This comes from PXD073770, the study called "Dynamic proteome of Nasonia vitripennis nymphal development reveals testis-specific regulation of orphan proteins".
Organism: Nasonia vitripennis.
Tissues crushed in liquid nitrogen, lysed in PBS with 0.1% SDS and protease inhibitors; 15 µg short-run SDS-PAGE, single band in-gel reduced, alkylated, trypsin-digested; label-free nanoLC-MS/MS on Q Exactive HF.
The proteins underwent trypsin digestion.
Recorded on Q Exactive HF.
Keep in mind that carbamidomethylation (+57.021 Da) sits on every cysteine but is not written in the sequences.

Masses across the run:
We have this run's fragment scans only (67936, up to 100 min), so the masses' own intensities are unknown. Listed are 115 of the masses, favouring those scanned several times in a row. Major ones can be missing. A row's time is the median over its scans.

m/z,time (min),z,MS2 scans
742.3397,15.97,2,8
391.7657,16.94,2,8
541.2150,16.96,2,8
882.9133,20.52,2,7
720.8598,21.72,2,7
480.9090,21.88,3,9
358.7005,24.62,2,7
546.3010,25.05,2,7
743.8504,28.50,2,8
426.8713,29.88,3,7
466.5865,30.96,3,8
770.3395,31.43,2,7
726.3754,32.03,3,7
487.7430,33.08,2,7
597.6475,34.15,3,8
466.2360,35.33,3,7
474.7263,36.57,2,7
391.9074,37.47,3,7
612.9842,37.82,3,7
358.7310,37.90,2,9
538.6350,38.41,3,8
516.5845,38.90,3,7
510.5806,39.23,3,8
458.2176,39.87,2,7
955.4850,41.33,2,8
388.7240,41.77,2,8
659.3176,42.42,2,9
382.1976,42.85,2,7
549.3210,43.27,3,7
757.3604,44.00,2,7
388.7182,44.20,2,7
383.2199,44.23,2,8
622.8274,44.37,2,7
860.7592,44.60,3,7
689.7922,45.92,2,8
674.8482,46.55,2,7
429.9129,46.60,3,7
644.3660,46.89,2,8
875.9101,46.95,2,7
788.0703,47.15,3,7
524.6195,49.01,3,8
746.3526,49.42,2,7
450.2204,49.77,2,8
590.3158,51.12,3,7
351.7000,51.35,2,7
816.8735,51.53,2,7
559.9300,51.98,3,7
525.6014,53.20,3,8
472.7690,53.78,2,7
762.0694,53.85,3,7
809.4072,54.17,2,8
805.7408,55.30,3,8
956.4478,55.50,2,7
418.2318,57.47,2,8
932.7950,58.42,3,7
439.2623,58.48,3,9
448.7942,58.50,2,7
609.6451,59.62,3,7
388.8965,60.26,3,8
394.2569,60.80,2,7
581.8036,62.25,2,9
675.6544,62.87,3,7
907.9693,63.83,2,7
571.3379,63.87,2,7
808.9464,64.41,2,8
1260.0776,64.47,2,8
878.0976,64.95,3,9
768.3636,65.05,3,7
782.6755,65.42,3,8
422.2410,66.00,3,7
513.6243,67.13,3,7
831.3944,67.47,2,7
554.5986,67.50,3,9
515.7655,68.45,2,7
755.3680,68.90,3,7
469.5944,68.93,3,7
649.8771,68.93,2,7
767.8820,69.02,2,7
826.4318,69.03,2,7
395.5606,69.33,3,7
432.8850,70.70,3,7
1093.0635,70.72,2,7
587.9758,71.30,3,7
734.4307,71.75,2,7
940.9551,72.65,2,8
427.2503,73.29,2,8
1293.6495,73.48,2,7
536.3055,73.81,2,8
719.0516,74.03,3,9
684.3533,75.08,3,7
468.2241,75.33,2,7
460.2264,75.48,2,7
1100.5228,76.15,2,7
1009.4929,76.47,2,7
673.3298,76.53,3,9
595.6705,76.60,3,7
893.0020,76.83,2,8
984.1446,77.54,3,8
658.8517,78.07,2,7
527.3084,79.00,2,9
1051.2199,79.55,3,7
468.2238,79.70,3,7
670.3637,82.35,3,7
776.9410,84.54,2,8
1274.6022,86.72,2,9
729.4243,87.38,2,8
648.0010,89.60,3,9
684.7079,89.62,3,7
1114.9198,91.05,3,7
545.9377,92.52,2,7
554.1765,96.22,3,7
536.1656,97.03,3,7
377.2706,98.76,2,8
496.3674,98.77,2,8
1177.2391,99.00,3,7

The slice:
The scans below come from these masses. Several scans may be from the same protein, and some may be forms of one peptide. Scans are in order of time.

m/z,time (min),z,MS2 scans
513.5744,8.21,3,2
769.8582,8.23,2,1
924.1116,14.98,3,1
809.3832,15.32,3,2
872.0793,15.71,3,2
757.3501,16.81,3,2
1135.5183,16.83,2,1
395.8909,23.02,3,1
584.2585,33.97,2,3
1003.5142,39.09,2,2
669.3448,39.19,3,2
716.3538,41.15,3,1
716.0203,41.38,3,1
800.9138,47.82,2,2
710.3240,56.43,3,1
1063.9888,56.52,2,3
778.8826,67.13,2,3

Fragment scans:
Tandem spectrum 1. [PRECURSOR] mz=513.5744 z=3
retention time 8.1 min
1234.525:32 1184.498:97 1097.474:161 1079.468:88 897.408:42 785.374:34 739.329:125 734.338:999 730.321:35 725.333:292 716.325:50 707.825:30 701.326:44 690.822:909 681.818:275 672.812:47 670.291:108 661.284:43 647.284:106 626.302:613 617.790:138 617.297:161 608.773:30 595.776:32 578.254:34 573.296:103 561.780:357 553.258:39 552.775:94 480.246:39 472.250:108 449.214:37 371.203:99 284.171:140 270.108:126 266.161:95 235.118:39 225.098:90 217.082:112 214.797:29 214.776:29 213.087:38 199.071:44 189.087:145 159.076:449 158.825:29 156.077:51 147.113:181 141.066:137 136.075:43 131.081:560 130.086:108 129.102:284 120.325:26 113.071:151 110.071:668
Likeliest peptide: ASEEYRETTTSHK (0.99)
Ions assigned:
| m/z | ion |
|---|---|
| 110.07 | immonium H |
| 129.10 | y1-H2O |
| 130.09 | y1-NH3 |
| 131.08 | a2 |
| 136.08 | immonium Y |
| 141.07 | b2-H2O |
| 147.11 | y1 |
| 159.08 | b2 |
| 189.09 | internal-TS |
| 199.07 | internal-SE-H2O |
| 217.08 | internal-SE |
| 225.10 | internal-SH |
| 266.16 | y2-H2O |
| 270.11 | b3-H2O |
| 284.17 | y2 |
| 371.20 | y3 |
| 449.21 | internal-EYR |
| 472.25 | y4 |
| 480.25 | y8(2+) |
| 552.78 | y9-H2O(2+) |
| 561.78 | y9(2+) |
| 573.30 | y5 |
| 578.25 | internal-EEYR |
| 617.30 | y10-H2O(2+) |
| 617.79 | y10-NH3(2+) |
| 626.30 | y10(2+) |
| 681.82 | y11-H2O(2+) |
| 690.82 | y11(2+) |
| 725.33 | y12-H2O(2+) |
| 734.34 | y12(2+) |
| 785.37 | y7-H2O |

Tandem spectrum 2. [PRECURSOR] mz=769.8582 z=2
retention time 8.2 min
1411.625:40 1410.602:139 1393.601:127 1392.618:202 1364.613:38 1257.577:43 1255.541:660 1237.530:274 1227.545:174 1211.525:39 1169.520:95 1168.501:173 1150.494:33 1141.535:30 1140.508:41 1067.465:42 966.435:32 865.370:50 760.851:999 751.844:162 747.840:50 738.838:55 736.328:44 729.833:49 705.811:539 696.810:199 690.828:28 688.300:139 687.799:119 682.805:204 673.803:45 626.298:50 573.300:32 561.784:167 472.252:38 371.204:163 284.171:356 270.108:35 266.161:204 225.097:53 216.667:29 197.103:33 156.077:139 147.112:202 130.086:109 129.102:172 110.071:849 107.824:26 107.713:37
Same neutral mass as scan 1, at another charge and at about the same time. Shared peaks include scan 1's y1, y2, y3, y4, y5, y9(2+), y10(2+) and y11(2+).
Likeliest peptide: ASEEYRETTTSHK (0.99)
Ions assigned:
| m/z | ion |
|---|---|
| 110.07 | immonium H |
| 129.10 | y1-H2O |
| 130.09 | y1-NH3 |
| 147.11 | y1 |
| 197.10 | internal-SH-CO |
| 225.10 | internal-SH |
| 266.16 | y2-H2O |
| 270.11 | b3-H2O |
| 284.17 | y2 |
| 371.20 | y3 |
| 472.25 | y4 |
| 561.78 | y9(2+) |
| 573.30 | y5 |
| 626.30 | y10(2+) |
| 687.80 | b12-H2O(2+) |
| 688.30 | b12-NH3(2+) |
| 690.83 | y11(2+) |
| 696.81 | b12(2+) |
| 736.33 | b6 |
| 760.85 | p-H2O(2+) |
| 865.37 | b7 |
| 966.44 | b8 |
| 1067.47 | b9 |
| 1150.49 | b10-H2O |
| 1168.50 | b10 |
| 1227.55 | a11 |
| 1237.53 | b11-H2O |
| 1255.54 | b11 |
| 1364.61 | a12 |
| 1392.62 | b12 |

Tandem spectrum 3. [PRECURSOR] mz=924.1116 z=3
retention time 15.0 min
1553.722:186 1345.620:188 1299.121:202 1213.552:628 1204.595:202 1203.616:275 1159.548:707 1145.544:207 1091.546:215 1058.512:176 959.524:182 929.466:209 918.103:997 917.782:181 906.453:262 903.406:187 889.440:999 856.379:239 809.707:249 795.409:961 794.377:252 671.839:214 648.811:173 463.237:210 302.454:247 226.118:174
Likeliest peptide: TNKHQEEHIVEQHTESSSTYTKR with an M+1 precursor (0.85)
Ions assigned:
| m/z | ion |
|---|---|
| 463.24 | b4-H2O |
| 648.81 | y11(2+) |
| 917.78 | p-H2O(3+) |
| 918.10 | p-NH3(3+) |
| 929.47 | y8 |
| 1058.51 | y9 |
| 1159.55 | y10 |
| 1213.55 | y20(2+) |
| 1553.72 | y13 |

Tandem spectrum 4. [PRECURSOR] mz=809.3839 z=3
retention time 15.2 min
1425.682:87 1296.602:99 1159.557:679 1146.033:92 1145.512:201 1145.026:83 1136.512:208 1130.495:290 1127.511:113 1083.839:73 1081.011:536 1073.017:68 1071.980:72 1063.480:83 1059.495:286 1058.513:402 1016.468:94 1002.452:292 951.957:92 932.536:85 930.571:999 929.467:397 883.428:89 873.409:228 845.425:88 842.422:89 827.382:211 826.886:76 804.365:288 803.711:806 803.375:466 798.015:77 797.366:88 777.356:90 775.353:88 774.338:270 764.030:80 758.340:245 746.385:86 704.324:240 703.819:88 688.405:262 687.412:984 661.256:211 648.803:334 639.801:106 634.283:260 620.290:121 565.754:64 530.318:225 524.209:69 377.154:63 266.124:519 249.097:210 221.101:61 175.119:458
Likeliest peptide: HQEEHIVEQHTESSSTYTKR (0.99)
Ions assigned:
| m/z | ion |
|---|---|
| 175.12 | y1 |
| 249.10 | b2-NH3 |
| 266.12 | b2 |
| 377.15 | b3-H2O |
| 524.21 | b4 |
| 565.75 | b9(2+) |
| 634.28 | b10(2+) |
| 639.80 | y11-H2O(2+) |
| 648.80 | y11(2+) |
| 661.26 | b5 |
| 703.82 | y12-H2O(2+) |
| 704.32 | y12-NH3(2+) |
| 774.34 | b6 |
| 777.36 | y13(2+) |
| 803.38 | p-H2O(3+) |
| 803.71 | p-NH3(3+) |
| 826.89 | y14(2+) |
| 827.38 | b14-H2O(2+) |
| 842.42 | y7 |
| 873.41 | b7 |
| 883.43 | y15(2+) |
| 929.47 | y8 |
| 951.96 | y16(2+) |
| 1002.45 | b8 |
| 1016.47 | y17(2+) |
| 1058.51 | y9 |
| 1071.98 | y18-H2O(2+) |
| 1081.01 | y18(2+) |
| 1130.50 | b9 |
| 1136.51 | y19-NH3(2+) |
| 1145.03 | y19(2+) |
| 1159.56 | y10 |
| 1296.60 | y11 |

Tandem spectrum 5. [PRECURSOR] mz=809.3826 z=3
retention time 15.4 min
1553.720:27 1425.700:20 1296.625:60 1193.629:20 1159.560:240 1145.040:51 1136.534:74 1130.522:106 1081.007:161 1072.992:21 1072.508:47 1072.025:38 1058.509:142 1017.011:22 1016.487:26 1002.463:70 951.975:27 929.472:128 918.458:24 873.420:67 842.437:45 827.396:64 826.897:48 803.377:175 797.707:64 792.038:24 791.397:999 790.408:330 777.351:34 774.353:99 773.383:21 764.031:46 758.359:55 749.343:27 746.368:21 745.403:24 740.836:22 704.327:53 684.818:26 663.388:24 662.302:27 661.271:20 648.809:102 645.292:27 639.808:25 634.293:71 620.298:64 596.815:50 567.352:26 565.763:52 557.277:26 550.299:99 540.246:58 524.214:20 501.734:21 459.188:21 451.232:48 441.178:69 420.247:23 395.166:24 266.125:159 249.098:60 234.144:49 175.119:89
The same precursor as scan 4 and at about the same time. Shared peaks include scan 4's y10, y11, y11(2+), y14(2+), y16(2+), y17(2+), y18(2+) and y19(2+).
Likeliest peptide: HQEEHIVEQHTESSSTYTKR (0.99)
Ions assigned:
| m/z | ion |
|---|---|
| 175.12 | y1 |
| 249.10 | b2-NH3 |
| 266.13 | b2 |
| 395.17 | b3 |
| 501.73 | b8(2+) |
| 524.21 | b4 |
| 550.30 | y4-NH3 |
| 565.76 | b9(2+) |
| 634.29 | b10(2+) |
| 639.81 | y11-H2O(2+) |
| 648.81 | y11(2+) |
| 661.27 | b5 |
| 684.82 | b11(2+) |
| 704.33 | y12-NH3(2+) |
| 749.34 | b12(2+) |
| 774.35 | b6 |
| 803.38 | p-H2O(3+) |
| 826.90 | y14(2+) |
| 827.40 | y14(2+)+i |
| 842.44 | y7 |
| 873.42 | b7 |
| 929.47 | y8 |
| 951.98 | y16(2+) |
| 1002.46 | b8 |
| 1016.49 | y17(2+) |
| 1058.51 | y9 |
| 1072.51 | y18-NH3(2+) |
| 1081.01 | y18(2+) |
| 1130.52 | b9 |
| 1136.53 | y19-NH3(2+) |
| 1145.04 | y19(2+) |
| 1159.56 | y10 |
| 1296.63 | y11 |
| 1553.72 | y13 |

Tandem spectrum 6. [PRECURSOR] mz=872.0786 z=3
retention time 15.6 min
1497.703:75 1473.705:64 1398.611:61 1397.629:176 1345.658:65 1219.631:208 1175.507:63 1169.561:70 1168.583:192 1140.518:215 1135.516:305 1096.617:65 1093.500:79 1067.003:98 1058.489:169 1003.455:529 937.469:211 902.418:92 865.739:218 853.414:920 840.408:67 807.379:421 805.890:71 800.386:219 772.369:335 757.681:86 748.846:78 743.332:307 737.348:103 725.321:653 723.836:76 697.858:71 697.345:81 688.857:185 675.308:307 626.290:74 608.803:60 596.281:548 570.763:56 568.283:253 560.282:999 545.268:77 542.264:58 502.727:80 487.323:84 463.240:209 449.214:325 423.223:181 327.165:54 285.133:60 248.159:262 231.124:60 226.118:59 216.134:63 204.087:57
Likeliest peptide: TNKHQEEHIVEQHTESSSTYTK with an M+1 precursor (0.90)
Ions assigned:
| m/z | ion |
|---|---|
| 248.16 | y2 |
| 327.17 | b3-NH3 |
| 463.24 | b4-H2O |
| 502.73 | b8(2+) |
| 570.76 | y10(2+) |
| 608.80 | b10(2+) |
| 626.29 | y11-NH3(2+) |
| 737.35 | b12(2+) |
| 748.85 | y13(2+) |
| 805.89 | b13(2+) |
| 865.74 | p-H2O(3+) |
| 902.42 | y8 |
| 1003.46 | y9 |
| 1058.49 | y18-NH3(2+) |
| 1067.00 | y18(2+) |
| 1093.50 | b19-NH3(2+) |
| 1135.52 | y19(2+) |
| 1140.52 | y10 |
| 1345.66 | b11 |
| 1397.63 | y12 |
| 1473.71 | b12 |

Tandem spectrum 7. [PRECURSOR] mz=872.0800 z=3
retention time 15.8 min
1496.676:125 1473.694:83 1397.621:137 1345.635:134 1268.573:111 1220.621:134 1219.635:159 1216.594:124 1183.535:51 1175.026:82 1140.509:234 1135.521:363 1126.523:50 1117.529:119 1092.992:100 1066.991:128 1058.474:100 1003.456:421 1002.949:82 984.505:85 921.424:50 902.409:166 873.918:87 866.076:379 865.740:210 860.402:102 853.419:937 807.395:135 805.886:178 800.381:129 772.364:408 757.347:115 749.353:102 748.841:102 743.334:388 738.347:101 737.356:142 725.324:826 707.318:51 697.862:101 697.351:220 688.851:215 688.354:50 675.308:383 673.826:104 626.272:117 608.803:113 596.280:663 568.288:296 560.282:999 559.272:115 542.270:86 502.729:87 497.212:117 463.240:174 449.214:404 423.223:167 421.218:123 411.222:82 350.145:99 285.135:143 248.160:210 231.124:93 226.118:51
Likeliest peptide: TNKHQEEHIVEQHTESSSTYTK with an M+1 precursor (0.99)
Ions assigned:
| m/z | ion |
|---|---|
| 248.16 | y2 |
| 411.22 | y3 |
| 463.24 | b4-H2O |
| 502.73 | b8(2+) |
| 559.27 | b9(2+) |
| 608.80 | b10(2+) |
| 626.27 | y11-NH3(2+) |
| 737.36 | b12(2+) |
| 738.35 | b6 |
| 748.84 | y13(2+) |
| 757.35 | y19(3+) |
| 805.89 | b13(2+) |
| 865.74 | p-H2O(3+) |
| 866.08 | p-NH3(3+) |
| 873.92 | y15(2+) |
| 902.41 | y8 |
| 1002.95 | y17(2+) |
| 1003.46 | y9 |
| 1058.47 | y18-NH3(2+) |
| 1066.99 | y18(2+) |
| 1092.99 | b19-H2O(2+) |
| 1117.53 | b9 |
| 1126.52 | y19-H2O(2+) |
| 1135.52 | y19(2+) |
| 1140.51 | y10 |
| 1175.03 | b20-NH3(2+) |
| 1183.54 | b20(2+) |
| 1216.59 | b10 |
| 1268.57 | y11 |
| 1345.64 | b11 |
| 1397.62 | y12 |
| 1473.69 | b12 |
| 1496.68 | y13 |

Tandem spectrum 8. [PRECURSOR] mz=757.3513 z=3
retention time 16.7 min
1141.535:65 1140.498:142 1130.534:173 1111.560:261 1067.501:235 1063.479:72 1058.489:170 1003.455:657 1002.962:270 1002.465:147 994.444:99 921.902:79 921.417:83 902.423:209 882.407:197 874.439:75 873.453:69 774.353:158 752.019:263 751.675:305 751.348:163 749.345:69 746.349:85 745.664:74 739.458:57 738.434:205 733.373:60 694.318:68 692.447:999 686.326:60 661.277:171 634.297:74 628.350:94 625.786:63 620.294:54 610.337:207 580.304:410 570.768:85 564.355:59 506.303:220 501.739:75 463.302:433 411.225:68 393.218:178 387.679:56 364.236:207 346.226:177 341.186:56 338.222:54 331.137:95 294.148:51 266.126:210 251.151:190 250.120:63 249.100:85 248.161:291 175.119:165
Compared with scan 5, this peptide measures about 156.09 Da lighter. Shared peaks include scan 5's b2, b5, b6, b8, b8(2+), b9, b10(2+) and b12(2+). Shifted by that mass, divided by the ion's charge: scan 5's y9 to 902.42 (y8 here), y10 to 1003.46 (y9 here), y11(2+) to 570.77 (y10(2+) here), y18(2+) to 1002.96 (y17(2+) here).
Likeliest peptide: HQEEHIVEQHTESSSTYTK (0.99)
Ions assigned:
| m/z | ion |
|---|---|
| 248.16 | y2 |
| 249.10 | b2-NH3 |
| 251.15 | internal-HI |
| 266.13 | b2 |
| 331.14 | b5(2+) |
| 387.68 | b6(2+) |
| 393.22 | y3-H2O |
| 411.23 | y3 |
| 501.74 | b8(2+) |
| 570.77 | y10(2+) |
| 625.79 | b10-NH3(2+) |
| 634.30 | b10(2+) |
| 661.28 | b5 |
| 686.33 | y6 |
| 749.35 | b12(2+) |
| 751.35 | p-H2O(3+) |
| 751.68 | p-NH3(3+) |
| 774.35 | b6 |
| 902.42 | y8 |
| 921.42 | b16-H2O(2+) |
| 921.90 | b16-NH3(2+) |
| 994.44 | y17-NH3(2+) |
| 1002.47 | b8 |
| 1002.96 | y17(2+) |
| 1003.46 | y9 |
| 1058.49 | y18-NH3(2+) |
| 1130.53 | b9 |
| 1140.50 | y10 |

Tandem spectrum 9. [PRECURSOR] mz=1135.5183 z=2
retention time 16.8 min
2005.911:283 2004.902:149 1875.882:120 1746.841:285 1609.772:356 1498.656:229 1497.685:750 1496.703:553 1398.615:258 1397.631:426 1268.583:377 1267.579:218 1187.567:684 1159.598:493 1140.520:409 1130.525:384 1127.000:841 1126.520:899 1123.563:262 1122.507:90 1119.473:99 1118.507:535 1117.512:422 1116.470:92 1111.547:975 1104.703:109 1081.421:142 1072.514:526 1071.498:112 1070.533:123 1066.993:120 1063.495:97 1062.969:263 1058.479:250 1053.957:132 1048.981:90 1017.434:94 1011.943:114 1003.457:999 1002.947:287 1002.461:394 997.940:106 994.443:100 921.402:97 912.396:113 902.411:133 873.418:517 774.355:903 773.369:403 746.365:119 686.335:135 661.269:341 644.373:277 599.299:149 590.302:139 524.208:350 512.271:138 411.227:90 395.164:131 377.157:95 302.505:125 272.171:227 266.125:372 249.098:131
Same neutral mass as scan 8, in a different charge state and at about the same time. The peaks in common include that scan's b8, b9, y3, y6, y8, y9, y10 and y17(2+).
Likeliest peptide: HQEEHIVEQHTESSSTYTK (0.99)
Ions assigned:
| m/z | ion |
|---|---|
| 249.10 | b2-NH3 |
| 266.13 | b2 |
| 377.16 | b3-H2O |
| 395.16 | b3 |
| 411.23 | y3 |
| 512.27 | y4 |
| 524.21 | b4 |
| 599.30 | y5 |
| 661.27 | b5 |
| 686.34 | y6 |
| 773.37 | y7 |
| 774.36 | b6 |
| 873.42 | b7 |
| 902.41 | y8 |
| 921.40 | b16-H2O(2+) |
| 994.44 | y17-NH3(2+) |
| 1002.46 | b8 |
| 1002.95 | y17(2+) |
| 1003.46 | y9 |
| 1011.94 | b17(2+) |
| 1053.96 | b18-NH3(2+) |
| 1058.48 | y18-NH3(2+) |
| 1066.99 | y18(2+) |
| 1122.51 | y10-H2O |
| 1126.52 | p-H2O(2+) |
| 1127.00 | p-NH3(2+) |
| 1130.53 | b9 |
| 1140.52 | y10 |
| 1267.58 | b10 |
| 1268.58 | y11 |
| 1397.63 | y12 |
| 1496.70 | y13 |
| 1497.69 | b12 |
| 1609.77 | y14 |
| 1746.84 | y15 |
| 1875.88 | y16 |
| 2004.90 | y17 |
| 2005.91 | y17+i |

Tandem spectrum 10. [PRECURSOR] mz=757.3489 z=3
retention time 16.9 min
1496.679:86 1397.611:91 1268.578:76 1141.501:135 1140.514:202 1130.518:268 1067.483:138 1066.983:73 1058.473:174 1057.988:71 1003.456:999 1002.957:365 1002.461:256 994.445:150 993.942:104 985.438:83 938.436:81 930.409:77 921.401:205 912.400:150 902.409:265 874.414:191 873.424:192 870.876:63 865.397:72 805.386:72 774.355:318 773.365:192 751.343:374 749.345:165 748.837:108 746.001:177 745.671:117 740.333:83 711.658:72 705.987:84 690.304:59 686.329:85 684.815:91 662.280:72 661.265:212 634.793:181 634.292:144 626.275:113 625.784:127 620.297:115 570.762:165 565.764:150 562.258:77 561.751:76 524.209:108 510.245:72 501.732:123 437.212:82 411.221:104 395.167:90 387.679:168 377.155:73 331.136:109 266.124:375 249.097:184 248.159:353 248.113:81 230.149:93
Same neutral mass as scan 9, at another charge and at about the same time. The peaks in common include that scan's y8, y9, y10, y11, y12, y13, y17(2+) and y18(2+).
Likeliest peptide: HQEEHIVEQHTESSSTYTK (0.99)
Ions assigned:
| m/z | ion |
|---|---|
| 230.15 | y2-H2O |
| 248.11 | b2-H2O |
| 248.16 | y2 |
| 249.10 | b2-NH3 |
| 266.12 | b2 |
| 331.14 | b5(2+) |
| 377.16 | b3-H2O |
| 387.68 | b6(2+) |
| 395.17 | b3 |
| 411.22 | y3 |
| 437.21 | b7(2+) |
| 501.73 | b8(2+) |
| 524.21 | b4 |
| 561.75 | y10-H2O(2+) |
| 562.26 | y10-H2O(2+)+i |
| 565.76 | b9(2+) |
| 570.76 | y10(2+) |
| 625.78 | b10-NH3(2+) |
| 626.28 | y11-NH3(2+) |
| 634.29 | b10(2+) |
| 634.79 | y11(2+) |
| 661.27 | b5 |
| 684.82 | b11(2+) |
| 686.33 | y6 |
| 690.30 | y12-H2O(2+) |
| 711.66 | y18(3+) |
| 740.33 | b12-H2O(2+) |
| 748.84 | y13(2+) |
| 749.35 | b12(2+) |
| 751.34 | p-H2O(3+) |
| 773.37 | y7 |
| 774.36 | b6 |
| 805.39 | y14(2+) |
| 865.40 | y15-NH3(2+) |
| 870.88 | b15-H2O(2+) |
| 873.42 | b7 |
| 902.41 | y8 |
| 921.40 | b16-H2O(2+) |
| 930.41 | b16(2+) |
| 938.44 | y16(2+) |
| 985.44 | b8-NH3 |
| 993.94 | y17-H2O(2+) |
| 994.45 | y17-NH3(2+) |
| 1002.46 | b8 |
| 1002.96 | y17(2+) |
| 1003.46 | y9 |
| 1057.99 | y18-H2O(2+) |
| 1058.47 | y18-NH3(2+) |
| 1066.98 | y18(2+) |
| 1067.48 | y18(2+)+i |
| 1130.52 | b9 |
| 1140.51 | y10 |
| 1268.58 | y11 |
| 1397.61 | y12 |
| 1496.68 | y13 |

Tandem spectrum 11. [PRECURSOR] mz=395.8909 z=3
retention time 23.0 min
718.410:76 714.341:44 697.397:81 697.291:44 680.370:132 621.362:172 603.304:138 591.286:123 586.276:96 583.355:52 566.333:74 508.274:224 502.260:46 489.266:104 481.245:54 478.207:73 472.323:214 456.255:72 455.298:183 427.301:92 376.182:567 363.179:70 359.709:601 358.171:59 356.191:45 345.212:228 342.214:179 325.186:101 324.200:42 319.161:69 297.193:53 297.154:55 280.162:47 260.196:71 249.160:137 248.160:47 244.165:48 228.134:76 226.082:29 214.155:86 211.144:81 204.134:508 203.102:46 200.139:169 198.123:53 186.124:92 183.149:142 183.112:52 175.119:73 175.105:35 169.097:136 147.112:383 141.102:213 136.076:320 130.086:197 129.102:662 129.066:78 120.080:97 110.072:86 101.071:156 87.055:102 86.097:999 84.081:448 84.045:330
Likeliest peptide: KVNIQNIGDGK (0.99)
Ions assigned:
| m/z | ion |
|---|---|
| 84.05 | immonium Q-NH3 |
| 84.08 | immonium K-NH3 |
| 86.10 | immonium L/I |
| 87.06 | immonium N |
| 101.07 | immonium Q |
| 129.10 | y1-H2O |
| 130.09 | y1-NH3 |
| 147.11 | y1 |
| 186.12 | y2-H2O |
| 200.14 | internal-NI-CO |
| 204.13 | y2 |
| 211.14 | b2-NH3 |
| 228.13 | internal-NI |
| 319.16 | y3 |
| 324.20 | b3-H2O |
| 325.19 | b3-NH3 |
| 342.21 | b3 |
| 356.19 | internal-NIQ |
| 358.17 | y4-H2O |
| 376.18 | y4 |
| 427.30 | a4 |
| 455.30 | b4 |
| 489.27 | y5 |
| 566.33 | b5-NH3 |
| 583.36 | b5 |
| 586.28 | y6-NH3 |
| 603.30 | y6 |
| 680.37 | b6-NH3 |
| 697.40 | b6 |
| 714.34 | y7-NH3 |

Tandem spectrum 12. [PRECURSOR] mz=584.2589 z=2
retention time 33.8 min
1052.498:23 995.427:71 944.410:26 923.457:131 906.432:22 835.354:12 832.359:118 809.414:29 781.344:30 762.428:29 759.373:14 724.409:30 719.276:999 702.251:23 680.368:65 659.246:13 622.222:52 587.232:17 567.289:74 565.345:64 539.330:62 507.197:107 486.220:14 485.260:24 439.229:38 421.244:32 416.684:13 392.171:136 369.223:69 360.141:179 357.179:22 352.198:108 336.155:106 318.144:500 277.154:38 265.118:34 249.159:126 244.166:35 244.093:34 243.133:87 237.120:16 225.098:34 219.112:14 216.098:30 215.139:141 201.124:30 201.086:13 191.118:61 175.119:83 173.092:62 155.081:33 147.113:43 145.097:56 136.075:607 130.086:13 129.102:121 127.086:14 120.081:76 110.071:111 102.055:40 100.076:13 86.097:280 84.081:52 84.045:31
Likeliest peptide: ATYLPDDCGR (0.99)
Ions assigned:
| m/z | ion |
|---|---|
| 86.10 | immonium L/I |
| 136.08 | immonium Y |
| 145.10 | a2 |
| 155.08 | b2-H2O |
| 173.09 | b2 |
| 175.12 | y1 |
| 249.16 | internal-YL-CO |
| 265.12 | internal-TY |
| 277.15 | internal-YL |
| 318.14 | b3-H2O |
| 336.16 | b3 |
| 360.14 | y6(2+) |
| 392.17 | y3 |
| 416.68 | y7(2+) |
| 507.20 | y4 |
| 622.22 | y5 |
| 702.25 | y6-NH3 |
| 719.28 | y6 |
| 832.36 | y7 |
| 995.43 | y8 |

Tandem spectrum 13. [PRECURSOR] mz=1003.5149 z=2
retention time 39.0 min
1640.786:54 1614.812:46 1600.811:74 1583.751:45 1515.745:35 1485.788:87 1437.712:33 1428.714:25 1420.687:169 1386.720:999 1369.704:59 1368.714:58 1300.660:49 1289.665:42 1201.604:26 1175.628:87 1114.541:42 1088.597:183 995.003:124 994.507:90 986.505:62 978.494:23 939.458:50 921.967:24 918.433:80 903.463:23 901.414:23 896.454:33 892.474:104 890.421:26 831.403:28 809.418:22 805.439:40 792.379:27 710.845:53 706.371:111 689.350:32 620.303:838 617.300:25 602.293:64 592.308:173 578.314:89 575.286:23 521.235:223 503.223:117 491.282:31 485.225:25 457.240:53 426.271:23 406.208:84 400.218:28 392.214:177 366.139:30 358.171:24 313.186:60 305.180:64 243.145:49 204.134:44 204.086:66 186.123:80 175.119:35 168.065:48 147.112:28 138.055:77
Likeliest peptide: YGGKDVPNSPVSVQSVSTGK (0.99)
Ions assigned:
| m/z | ion |
|---|---|
| 147.11 | y1 |
| 186.12 | y2-H2O |
| 204.13 | y2 |
| 243.15 | internal-GGK |
| 305.18 | y3 |
| 358.17 | internal-GGKD |
| 392.21 | y4 |
| 400.22 | internal-GKDV |
| 406.21 | b4 |
| 491.28 | y5 |
| 503.22 | b5-H2O |
| 521.24 | b5 |
| 578.31 | y6 |
| 592.31 | a6 |
| 602.29 | b6-H2O |
| 620.30 | b6 |
| 689.35 | y7-NH3 |
| 706.37 | y7 |
| 805.44 | y8 |
| 831.40 | b8 |
| 892.47 | y9 |
| 918.43 | b9 |
| 994.51 | p-H2O(2+) |
| 995.00 | p-NH3(2+) |
| 1088.60 | y11 |
| 1114.54 | b11 |
| 1175.63 | y12 |
| 1289.67 | y13 |
| 1300.66 | b13 |
| 1368.71 | y14-H2O |
| 1369.70 | y14-NH3 |
| 1386.72 | y14 |
| 1428.71 | b14 |
| 1485.79 | y15 |
| 1515.75 | b15 |
| 1600.81 | y16 |
| 1614.81 | b16 |

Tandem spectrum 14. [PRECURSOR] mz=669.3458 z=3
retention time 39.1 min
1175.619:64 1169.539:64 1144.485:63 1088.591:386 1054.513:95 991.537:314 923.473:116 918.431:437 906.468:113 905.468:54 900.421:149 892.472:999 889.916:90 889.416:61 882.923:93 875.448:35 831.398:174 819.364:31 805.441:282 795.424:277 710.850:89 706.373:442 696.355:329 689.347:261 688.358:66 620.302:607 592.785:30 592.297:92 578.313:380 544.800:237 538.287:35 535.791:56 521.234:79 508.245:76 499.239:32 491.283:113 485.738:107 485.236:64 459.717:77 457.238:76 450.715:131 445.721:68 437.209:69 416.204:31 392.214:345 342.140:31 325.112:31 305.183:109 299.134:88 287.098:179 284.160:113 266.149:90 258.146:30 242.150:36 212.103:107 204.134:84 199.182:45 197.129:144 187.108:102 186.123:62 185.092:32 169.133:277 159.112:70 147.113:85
Same neutral mass as scan 13, at another charge and at about the same time. Recurring here: scan 13's y4, y5, y6, y7, y8, y9, y11 and y12.
Likeliest peptide: YGGKDVPNSPVSVQSVSTGK (0.99)
Ions assigned:
| m/z | ion |
|---|---|
| 147.11 | y1 |
| 169.13 | internal-VP-CO |
| 185.09 | internal-SP |
| 186.12 | y2-H2O |
| 187.11 | y2-NH3 |
| 197.13 | internal-VP |
| 204.13 | y2 |
| 212.10 | internal-PN |
| 266.15 | internal-SPV-H2O |
| 284.16 | internal-SPV |
| 299.13 | internal-PNS |
| 305.18 | y3 |
| 392.21 | y4 |
| 416.20 | b8(2+) |
| 450.72 | b9-H2O(2+) |
| 459.72 | b9(2+) |
| 491.28 | y5 |
| 499.24 | b10-H2O(2+) |
| 508.25 | b10(2+) |
| 521.23 | b5 |
| 535.79 | y11-H2O(2+) |
| 544.80 | y11(2+) |
| 578.31 | y6 |
| 592.79 | b12-NH3(2+) |
| 620.30 | b6 |
| 688.36 | y7-H2O |
| 689.35 | y7-NH3 |
| 706.37 | y7 |
| 805.44 | y8 |
| 831.40 | b8 |
| 875.45 | y9-NH3 |
| 892.47 | y9 |
| 900.42 | b9-H2O |
| 918.43 | b9 |
| 991.54 | y10 |
| 1088.59 | y11 |
| 1175.62 | y12 |

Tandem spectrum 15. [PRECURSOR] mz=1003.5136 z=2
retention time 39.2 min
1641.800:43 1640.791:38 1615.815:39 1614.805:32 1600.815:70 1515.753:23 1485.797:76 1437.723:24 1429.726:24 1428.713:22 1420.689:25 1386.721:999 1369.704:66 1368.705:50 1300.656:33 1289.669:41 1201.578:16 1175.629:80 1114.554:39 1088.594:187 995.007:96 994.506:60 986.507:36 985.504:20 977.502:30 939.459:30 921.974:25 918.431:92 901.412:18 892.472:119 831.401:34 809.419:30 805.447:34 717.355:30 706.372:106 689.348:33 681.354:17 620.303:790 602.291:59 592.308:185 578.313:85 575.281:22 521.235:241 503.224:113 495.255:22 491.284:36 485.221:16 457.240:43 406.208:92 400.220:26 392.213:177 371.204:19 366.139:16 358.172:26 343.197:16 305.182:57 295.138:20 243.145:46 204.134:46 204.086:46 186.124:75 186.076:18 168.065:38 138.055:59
Same precursor as scan 13 and at about the same time. Recurring here: scan 13's y8, y9, y11, y12, y13, y14, y15 and y16.
Likeliest peptide: YGGKDVPNSPVSVQSVSTGK (0.99)
Ions assigned:
| m/z | ion |
|---|---|
| 186.12 | y2-H2O |
| 204.13 | y2 |
| 243.15 | internal-GGK |
| 305.18 | y3 |
| 343.20 | internal-KDV |
| 358.17 | internal-GGKD |
| 392.21 | y4 |
| 400.22 | internal-GKDV |
| 406.21 | b4 |
| 491.28 | y5 |
| 495.26 | internal-PNSPV |
| 503.22 | b5-H2O |
| 521.24 | b5 |
| 578.31 | y6 |
| 592.31 | a6 |
| 602.29 | b6-H2O |
| 620.30 | b6 |
| 689.35 | y7-NH3 |
| 706.37 | y7 |
| 717.36 | b7 |
| 805.45 | y8 |
| 831.40 | b8 |
| 892.47 | y9 |
| 901.41 | b9-NH3 |
| 918.43 | b9 |
| 921.97 | y19(2+) |
| 994.51 | p-H2O(2+) |
| 995.01 | p-NH3(2+) |
| 1088.59 | y11 |
| 1114.55 | b11 |
| 1175.63 | y12 |
| 1201.58 | b12 |
| 1289.67 | y13 |
| 1300.66 | b13 |
| 1368.71 | y14-H2O |
| 1369.70 | y14-NH3 |
| 1386.72 | y14 |
| 1428.71 | b14 |
| 1429.73 | b14+i |
| 1485.80 | y15 |
| 1515.75 | b15 |
| 1600.82 | y16 |
| 1614.81 | b16 |
| 1615.82 | b16+i |

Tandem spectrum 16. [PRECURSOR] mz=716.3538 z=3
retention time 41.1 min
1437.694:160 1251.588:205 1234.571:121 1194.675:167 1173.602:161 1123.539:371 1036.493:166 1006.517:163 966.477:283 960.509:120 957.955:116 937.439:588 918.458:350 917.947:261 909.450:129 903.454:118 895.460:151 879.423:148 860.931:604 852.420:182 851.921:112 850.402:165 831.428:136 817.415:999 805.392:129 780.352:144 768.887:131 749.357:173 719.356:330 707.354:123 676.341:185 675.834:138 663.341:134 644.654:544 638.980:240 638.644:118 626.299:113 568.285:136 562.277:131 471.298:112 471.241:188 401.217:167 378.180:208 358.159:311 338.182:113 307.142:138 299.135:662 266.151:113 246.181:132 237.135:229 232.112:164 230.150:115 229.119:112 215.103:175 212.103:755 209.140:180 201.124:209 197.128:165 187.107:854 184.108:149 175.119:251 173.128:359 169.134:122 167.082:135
Likeliest peptide: DVPNSPVSVQSVSTGKADACK with an M+1 precursor (0.99)
Ions assigned:
| m/z | ion |
|---|---|
| 169.13 | internal-VP-CO |
| 184.11 | internal-PN-CO |
| 187.11 | a2 |
| 197.13 | internal-VP |
| 212.10 | internal-PN |
| 215.10 | b2 |
| 299.14 | internal-PNS |
| 307.14 | y2 |
| 378.18 | y3 |
| 562.28 | y11(2+) |
| 626.30 | y12(2+) |
| 644.65 | y19(3+) |
| 675.83 | y13(2+) |
| 676.34 | y13(2+)+i |
| 719.36 | y14(2+) |
| 749.36 | y7 |
| 768.89 | y15(2+) |
| 817.42 | y16(2+) |
| 850.40 | y8 |
| 851.92 | y17-H2O(2+) |
| 852.42 | y17-NH3(2+) |
| 860.93 | y17(2+) |
| 895.46 | b9 |
| 909.45 | y18-NH3(2+) |
| 917.95 | y18(2+) |
| 937.44 | y9 |
| 957.96 | y19-NH3(2+) |
| 966.48 | y19(2+) |
| 1036.49 | y10 |
| 1123.54 | y11 |
| 1234.57 | y12-NH3 |
| 1251.59 | y12 |
| 1437.69 | y14 |

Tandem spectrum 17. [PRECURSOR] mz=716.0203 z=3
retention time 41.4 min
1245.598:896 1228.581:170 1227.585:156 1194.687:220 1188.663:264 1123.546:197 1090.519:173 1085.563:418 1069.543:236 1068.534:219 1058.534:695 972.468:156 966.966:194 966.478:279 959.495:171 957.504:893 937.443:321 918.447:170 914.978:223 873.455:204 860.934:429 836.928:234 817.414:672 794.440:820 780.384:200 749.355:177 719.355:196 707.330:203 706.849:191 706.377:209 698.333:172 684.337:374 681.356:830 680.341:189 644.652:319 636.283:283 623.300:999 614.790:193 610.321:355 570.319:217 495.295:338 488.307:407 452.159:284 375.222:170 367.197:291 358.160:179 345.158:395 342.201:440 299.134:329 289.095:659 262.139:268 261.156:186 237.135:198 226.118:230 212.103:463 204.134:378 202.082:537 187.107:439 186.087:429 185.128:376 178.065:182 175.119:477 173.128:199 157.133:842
Likeliest peptide: DVPNSPVSVQSVSTGKADACK (0.90)
Ions assigned:
| m/z | ion |
|---|---|
| 187.11 | a2 |
| 644.65 | y19(3+) |
| 719.36 | y14(2+) |
| 749.36 | y7 |
| 817.41 | y16(2+) |
| 860.93 | y17(2+) |
| 937.44 | y9 |
| 966.48 | y19(2+) |
| 1123.55 | y11 |
Probably mixed in: AICQYLADKYGK/2 at m/z 715.36, with b2 185.13, y2 204.13, b3 345.16, y3 367.20, y4 495.30, y5 610.32, b5 636.28, y6 681.36, y7 794.44, y8 957.50, y9 1085.56, y10 1245.60

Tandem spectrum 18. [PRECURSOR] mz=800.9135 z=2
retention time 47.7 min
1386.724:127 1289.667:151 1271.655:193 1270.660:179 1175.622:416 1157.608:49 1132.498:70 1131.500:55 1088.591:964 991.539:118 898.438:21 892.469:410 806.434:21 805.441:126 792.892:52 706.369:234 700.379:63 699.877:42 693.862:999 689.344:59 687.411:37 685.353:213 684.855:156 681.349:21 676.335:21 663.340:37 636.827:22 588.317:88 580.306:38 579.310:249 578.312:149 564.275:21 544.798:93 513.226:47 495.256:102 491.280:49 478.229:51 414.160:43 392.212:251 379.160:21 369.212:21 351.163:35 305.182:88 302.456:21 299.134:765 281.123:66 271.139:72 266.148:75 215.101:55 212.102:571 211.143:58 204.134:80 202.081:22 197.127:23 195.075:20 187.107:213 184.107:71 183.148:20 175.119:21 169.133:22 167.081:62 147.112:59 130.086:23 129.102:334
Relative to scan 15, the neutral mass is about 405.20 Da lighter. Shared peaks include scan 15's y6, y7, y8, y9, y11, y12, y13 and y14. Shifted by that mass: that scan's b6 to 215.10 (b2 here), b9 to 513.23 (b5 here).
Likeliest peptide: DVPNSPVSVQSVSTGK (0.99)
Ions assigned:
| m/z | ion |
|---|---|
| 129.10 | y1-H2O |
| 130.09 | y1-NH3 |
| 147.11 | y1 |
| 169.13 | internal-VP-CO |
| 184.11 | internal-PN-CO |
| 187.11 | a2 |
| 197.13 | internal-VP |
| 202.08 | internal-NS |
| 204.13 | y2 |
| 212.10 | internal-PN |
| 215.10 | b2 |
| 281.12 | internal-PNS-H2O |
| 299.13 | internal-PNS |
| 305.18 | y3 |
| 392.21 | y4 |
| 491.28 | y5 |
| 495.26 | internal-PNSPV |
| 513.23 | b5 |
| 544.80 | y11(2+) |
| 578.31 | y6 |
| 579.31 | y12-H2O(2+) |
| 588.32 | y12(2+) |
| 636.83 | y13-NH3(2+) |
| 684.86 | y14-H2O(2+) |
| 685.35 | y14-NH3(2+) |
| 689.34 | y7-NH3 |
| 693.86 | y14(2+) |
| 706.37 | y7 |
| 805.44 | y8 |
| 892.47 | y9 |
| 991.54 | y10 |
| 1088.59 | y11 |
| 1157.61 | y12-H2O |
| 1175.62 | y12 |
| 1271.66 | y13-H2O |
| 1289.67 | y13 |
| 1386.72 | y14 |

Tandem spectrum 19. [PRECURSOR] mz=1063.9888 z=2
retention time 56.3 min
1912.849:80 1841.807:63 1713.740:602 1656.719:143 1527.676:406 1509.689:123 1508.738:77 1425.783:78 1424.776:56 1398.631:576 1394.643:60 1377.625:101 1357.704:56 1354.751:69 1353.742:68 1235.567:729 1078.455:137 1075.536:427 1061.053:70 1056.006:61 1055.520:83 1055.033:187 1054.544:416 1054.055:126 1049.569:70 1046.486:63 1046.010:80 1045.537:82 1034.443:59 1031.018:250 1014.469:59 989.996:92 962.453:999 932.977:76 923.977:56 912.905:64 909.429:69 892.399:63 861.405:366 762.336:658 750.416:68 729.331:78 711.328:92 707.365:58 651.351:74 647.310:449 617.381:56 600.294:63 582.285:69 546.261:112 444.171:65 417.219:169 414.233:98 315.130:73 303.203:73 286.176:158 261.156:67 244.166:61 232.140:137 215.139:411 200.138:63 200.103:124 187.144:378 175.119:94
Likeliest peptide: TLAQGEEYCITVDTENAGR (0.99)
Ions assigned:
| m/z | ion |
|---|---|
| 175.12 | y1 |
| 187.14 | a2 |
| 200.10 | internal-AQ |
| 215.14 | b2 |
| 232.14 | y2 |
| 286.18 | b3 |
| 315.13 | internal-QGE |
| 414.23 | b4 |
| 417.22 | y4 |
| 444.17 | internal-QGEE |
| 546.26 | y5 |
| 582.29 | b6-H2O |
| 600.29 | b6 |
| 647.31 | y6 |
| 711.33 | b7-H2O |
| 729.33 | b7 |
| 762.34 | y7 |
| 861.41 | y8 |
| 892.40 | b8 |
| 962.45 | y9 |
| 1075.54 | y10 |
| 1235.57 | y11 |
| 1398.63 | y12 |
| 1527.68 | y13 |
| 1656.72 | y14 |
| 1713.74 | y15 |
| 1841.81 | y16 |
| 1912.85 | y17 |

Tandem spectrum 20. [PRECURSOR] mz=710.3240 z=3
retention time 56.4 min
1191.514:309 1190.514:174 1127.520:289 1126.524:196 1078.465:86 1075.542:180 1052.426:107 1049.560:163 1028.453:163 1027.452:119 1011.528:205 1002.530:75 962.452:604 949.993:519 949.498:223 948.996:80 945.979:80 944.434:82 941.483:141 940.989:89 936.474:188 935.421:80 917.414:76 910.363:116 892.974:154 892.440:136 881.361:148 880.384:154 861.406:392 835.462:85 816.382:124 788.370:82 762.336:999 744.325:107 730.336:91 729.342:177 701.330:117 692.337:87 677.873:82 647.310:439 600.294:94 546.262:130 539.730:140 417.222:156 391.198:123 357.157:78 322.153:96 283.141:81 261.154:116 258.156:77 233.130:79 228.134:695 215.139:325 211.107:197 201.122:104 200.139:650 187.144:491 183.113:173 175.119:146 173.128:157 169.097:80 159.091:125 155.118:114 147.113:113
Likeliest peptide: TLAQGEEYCITVDTENAGR with an M+2 precursor (0.98)
Ions assigned:
| m/z | ion |
|---|---|
| 175.12 | y1 |
| 187.14 | a2 |
| 215.14 | b2 |
| 417.22 | y4 |
| 546.26 | y5 |
| 600.29 | b6 |
| 647.31 | y6 |
| 729.34 | b7 |
| 744.33 | y7-H2O |
| 762.34 | y7 |
| 861.41 | y8 |
| 944.43 | y9-H2O |
| 962.45 | y9 |
| 1052.43 | b9 |
| 1075.54 | y10 |

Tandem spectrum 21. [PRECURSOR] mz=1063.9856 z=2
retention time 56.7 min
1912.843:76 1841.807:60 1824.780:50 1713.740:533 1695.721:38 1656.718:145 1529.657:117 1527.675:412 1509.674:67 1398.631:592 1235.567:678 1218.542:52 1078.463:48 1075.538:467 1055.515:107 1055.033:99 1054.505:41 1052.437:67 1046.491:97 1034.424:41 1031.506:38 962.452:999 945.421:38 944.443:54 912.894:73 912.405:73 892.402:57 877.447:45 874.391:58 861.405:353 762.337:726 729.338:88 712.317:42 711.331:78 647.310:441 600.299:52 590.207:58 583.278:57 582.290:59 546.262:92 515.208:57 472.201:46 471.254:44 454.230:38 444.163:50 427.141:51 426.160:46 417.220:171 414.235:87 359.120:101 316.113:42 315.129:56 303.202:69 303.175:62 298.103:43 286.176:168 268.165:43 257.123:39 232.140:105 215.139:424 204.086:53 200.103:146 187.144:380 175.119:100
The same precursor as scan 19 and at about the same time. Recurring here: scan 19's y10, y11, y12, y13, y14, y15, y16 and y17.
Likeliest peptide: TLAQGEEYCITVDTENAGR (0.99)
Ions assigned:
| m/z | ion |
|---|---|
| 175.12 | y1 |
| 187.14 | a2 |
| 200.10 | internal-AQ |
| 215.14 | b2 |
| 232.14 | y2 |
| 257.12 | internal-AQG |
| 268.17 | b3-H2O |
| 286.18 | b3 |
| 298.10 | internal-GEE-H2O |
| 303.18 | y3 |
| 315.13 | internal-QGE |
| 316.11 | internal-GEE |
| 414.24 | b4 |
| 417.22 | y4 |
| 454.23 | b5-NH3 |
| 471.25 | b5 |
| 546.26 | y5 |
| 582.29 | b6-H2O |
| 600.30 | b6 |
| 647.31 | y6 |
| 711.33 | b7-H2O |
| 712.32 | b7-NH3 |
| 729.34 | b7 |
| 762.34 | y7 |
| 861.41 | y8 |
| 874.39 | b8-H2O |
| 892.40 | b8 |
| 912.89 | y16-NH3(2+) |
| 944.44 | y9-H2O |
| 945.42 | y9-NH3 |
| 962.45 | y9 |
| 1034.42 | b9-H2O |
| 1052.44 | b9 |
| 1075.54 | y10 |
| 1218.54 | y11-NH3 |
| 1235.57 | y11 |
| 1398.63 | y12 |
| 1509.67 | y13-H2O |
| 1527.68 | y13 |
| 1656.72 | y14 |
| 1695.72 | y15-H2O |
| 1713.74 | y15 |
| 1824.78 | b16 |
| 1841.81 | y16 |
| 1912.84 | y17 |

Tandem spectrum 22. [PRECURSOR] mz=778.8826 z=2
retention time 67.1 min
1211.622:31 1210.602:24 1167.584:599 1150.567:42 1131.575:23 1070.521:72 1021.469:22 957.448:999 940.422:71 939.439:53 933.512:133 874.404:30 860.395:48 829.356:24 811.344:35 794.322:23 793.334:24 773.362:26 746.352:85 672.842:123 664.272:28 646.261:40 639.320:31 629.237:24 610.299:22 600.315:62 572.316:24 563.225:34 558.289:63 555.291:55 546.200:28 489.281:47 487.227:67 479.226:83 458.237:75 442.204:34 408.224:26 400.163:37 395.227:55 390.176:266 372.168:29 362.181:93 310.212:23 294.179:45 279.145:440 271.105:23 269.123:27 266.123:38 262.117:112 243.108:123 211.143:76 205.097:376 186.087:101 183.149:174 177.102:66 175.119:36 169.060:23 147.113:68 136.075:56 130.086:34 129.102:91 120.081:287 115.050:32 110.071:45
Likeliest peptide: FGGQPIPNGMYTFK (0.99)
Ions assigned:
| m/z | ion |
|---|---|
| 115.05 | internal-GG |
| 120.08 | immonium F |
| 129.10 | y1-H2O |
| 130.09 | y1-NH3 |
| 136.08 | immonium Y |
| 147.11 | y1 |
| 177.10 | a2 |
| 183.15 | internal-PI-CO |
| 186.09 | internal-GQ |
| 205.10 | b2 |
| 211.14 | internal-PI |
| 243.11 | internal-GGQ |
| 262.12 | b3 |
| 269.12 | internal-PNG |
| 294.18 | y2 |
| 362.18 | a4 |
| 372.17 | b4-H2O |
| 390.18 | b4 |
| 395.23 | y3 |
| 400.16 | internal-PNGM |
| 479.23 | y8(2+) |
| 487.23 | b5 |
| 558.29 | y4 |
| 563.23 | internal-PNGMY |
| 572.32 | a6 |
| 600.32 | b6 |
| 610.30 | internal-PIPNGM |
| 639.32 | y11-H2O(2+) |
| 664.27 | internal-PNGMYT |
| 746.35 | y6 |
| 860.40 | y7 |
| 939.44 | y8-H2O |
| 940.42 | y8-NH3 |
| 957.45 | y8 |
| 1070.52 | y9 |
| 1150.57 | y10-NH3 |
| 1167.58 | y10 |

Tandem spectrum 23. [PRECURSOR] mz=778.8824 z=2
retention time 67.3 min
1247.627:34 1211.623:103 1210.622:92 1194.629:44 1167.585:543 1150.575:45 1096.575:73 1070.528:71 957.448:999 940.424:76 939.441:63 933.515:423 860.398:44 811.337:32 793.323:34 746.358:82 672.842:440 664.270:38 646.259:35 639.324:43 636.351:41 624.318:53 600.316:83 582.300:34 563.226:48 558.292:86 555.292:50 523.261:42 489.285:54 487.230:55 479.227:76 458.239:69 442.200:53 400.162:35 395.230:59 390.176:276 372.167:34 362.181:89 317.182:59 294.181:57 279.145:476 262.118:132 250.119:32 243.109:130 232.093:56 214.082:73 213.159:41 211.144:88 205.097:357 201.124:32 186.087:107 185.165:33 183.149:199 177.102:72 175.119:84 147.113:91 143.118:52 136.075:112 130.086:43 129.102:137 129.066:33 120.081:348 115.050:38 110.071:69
The same precursor as scan 22 and at about the same time. The peaks in common include that scan's y3, y4, y6, y7, y8, y8(2+), y9 and y10.
Likeliest peptide: FGGQPIPNGMYTFK (0.99)
Ions assigned:
| m/z | ion |
|---|---|
| 115.05 | internal-GG |
| 120.08 | immonium F |
| 129.10 | y1-H2O |
| 130.09 | y1-NH3 |
| 136.08 | immonium Y |
| 147.11 | y1 |
| 177.10 | a2 |
| 183.15 | internal-PI-CO |
| 186.09 | internal-GQ |
| 205.10 | b2 |
| 211.14 | internal-PI |
| 243.11 | internal-GGQ |
| 262.12 | b3 |
| 294.18 | y2 |
| 362.18 | a4 |
| 372.17 | b4-H2O |
| 390.18 | b4 |
| 395.23 | y3 |
| 400.16 | internal-PNGM |
| 479.23 | y8(2+) |
| 487.23 | b5 |
| 558.29 | y4 |
| 563.23 | internal-PNGMY |
| 582.30 | b6-H2O |
| 600.32 | b6 |
| 639.32 | y11-H2O(2+) |
| 746.36 | y6 |
| 860.40 | y7 |
| 939.44 | y8-H2O |
| 940.42 | y8-NH3 |
| 957.45 | y8 |
| 1070.53 | y9 |
| 1167.59 | y10 |

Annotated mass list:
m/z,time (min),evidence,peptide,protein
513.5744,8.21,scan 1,ASEEYRETTTSHK,Calponin-homology (CH) domain-containing protein (A0A7M7LQ93)
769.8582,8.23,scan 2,ASEEYRETTTSHK,Calponin-homology (CH) domain-containing protein (A0A7M7LQ93)
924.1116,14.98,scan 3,TNKHQEEHIVEQHTESSSTYTKR with an M+1 precursor,Calponin-homology (CH) domain-containing protein (A0A7M7LQ93)
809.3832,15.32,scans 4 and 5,HQEEHIVEQHTESSSTYTKR,Calponin-homology (CH) domain-containing protein (A0A7M7LQ93)
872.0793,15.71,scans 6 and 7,TNKHQEEHIVEQHTESSSTYTK with an M+1 precursor,Calponin-homology (CH) domain-containing protein (A0A7M7LQ93)
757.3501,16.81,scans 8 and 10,HQEEHIVEQHTESSSTYTK,Calponin-homology (CH) domain-containing protein (A0A7M7LQ93)
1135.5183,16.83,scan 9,HQEEHIVEQHTESSSTYTK,Calponin-homology (CH) domain-containing protein (A0A7M7LQ93)
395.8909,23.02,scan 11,KVNIQNIGDGK,Calponin-homology (CH) domain-containing protein (A0A7M7LQ93)
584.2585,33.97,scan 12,ATYLPDDCGR,Calponin-homology (CH) domain-containing protein (A0A7M7LQ93)
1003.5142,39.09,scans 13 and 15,YGGKDVPNSPVSVQSVSTGK,Calponin-homology (CH) domain-containing protein (A0A7M7LQ93)
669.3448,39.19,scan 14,YGGKDVPNSPVSVQSVSTGK,Calponin-homology (CH) domain-containing protein (A0A7M7LQ93)
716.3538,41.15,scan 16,DVPNSPVSVQSVSTGKADACK with an M+1 precursor,Calponin-homology (CH) domain-containing protein (A0A7M7LQ93)
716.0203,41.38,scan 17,DVPNSPVSVQSVSTGKADACK,Calponin-homology (CH) domain-containing protein (A0A7M7LQ93)
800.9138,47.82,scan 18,DVPNSPVSVQSVSTGK,Calponin-homology (CH) domain-containing protein (A0A7M7LQ93)
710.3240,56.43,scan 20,TLAQGEEYCITVDTENAGR with an M+2 precursor,Calponin-homology (CH) domain-containing protein (A0A7M7LQ93)
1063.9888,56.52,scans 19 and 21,TLAQGEEYCITVDTENAGR,Calponin-homology (CH) domain-containing protein (A0A7M7LQ93)
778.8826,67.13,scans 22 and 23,FGGQPIPNGMYTFK,Calponin-homology (CH) domain-containing protein (A0A7M7LQ93)

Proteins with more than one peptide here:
- Scans 1, 2, 3, 4, 5, 6, 7, 8, 9, 10, 11, 12, 13, 14, 15, 16, 17, 18, 19, 20, 21, 22 and 23: 12 peptides of Calponin-homology (CH) domain-containing protein (A0A7M7LQ93). These scans cover residues 1194-1204, 1207-1216, 1223-1247, 1255-1273, 1319-1345 and 1352-1374 of its 2242 residues.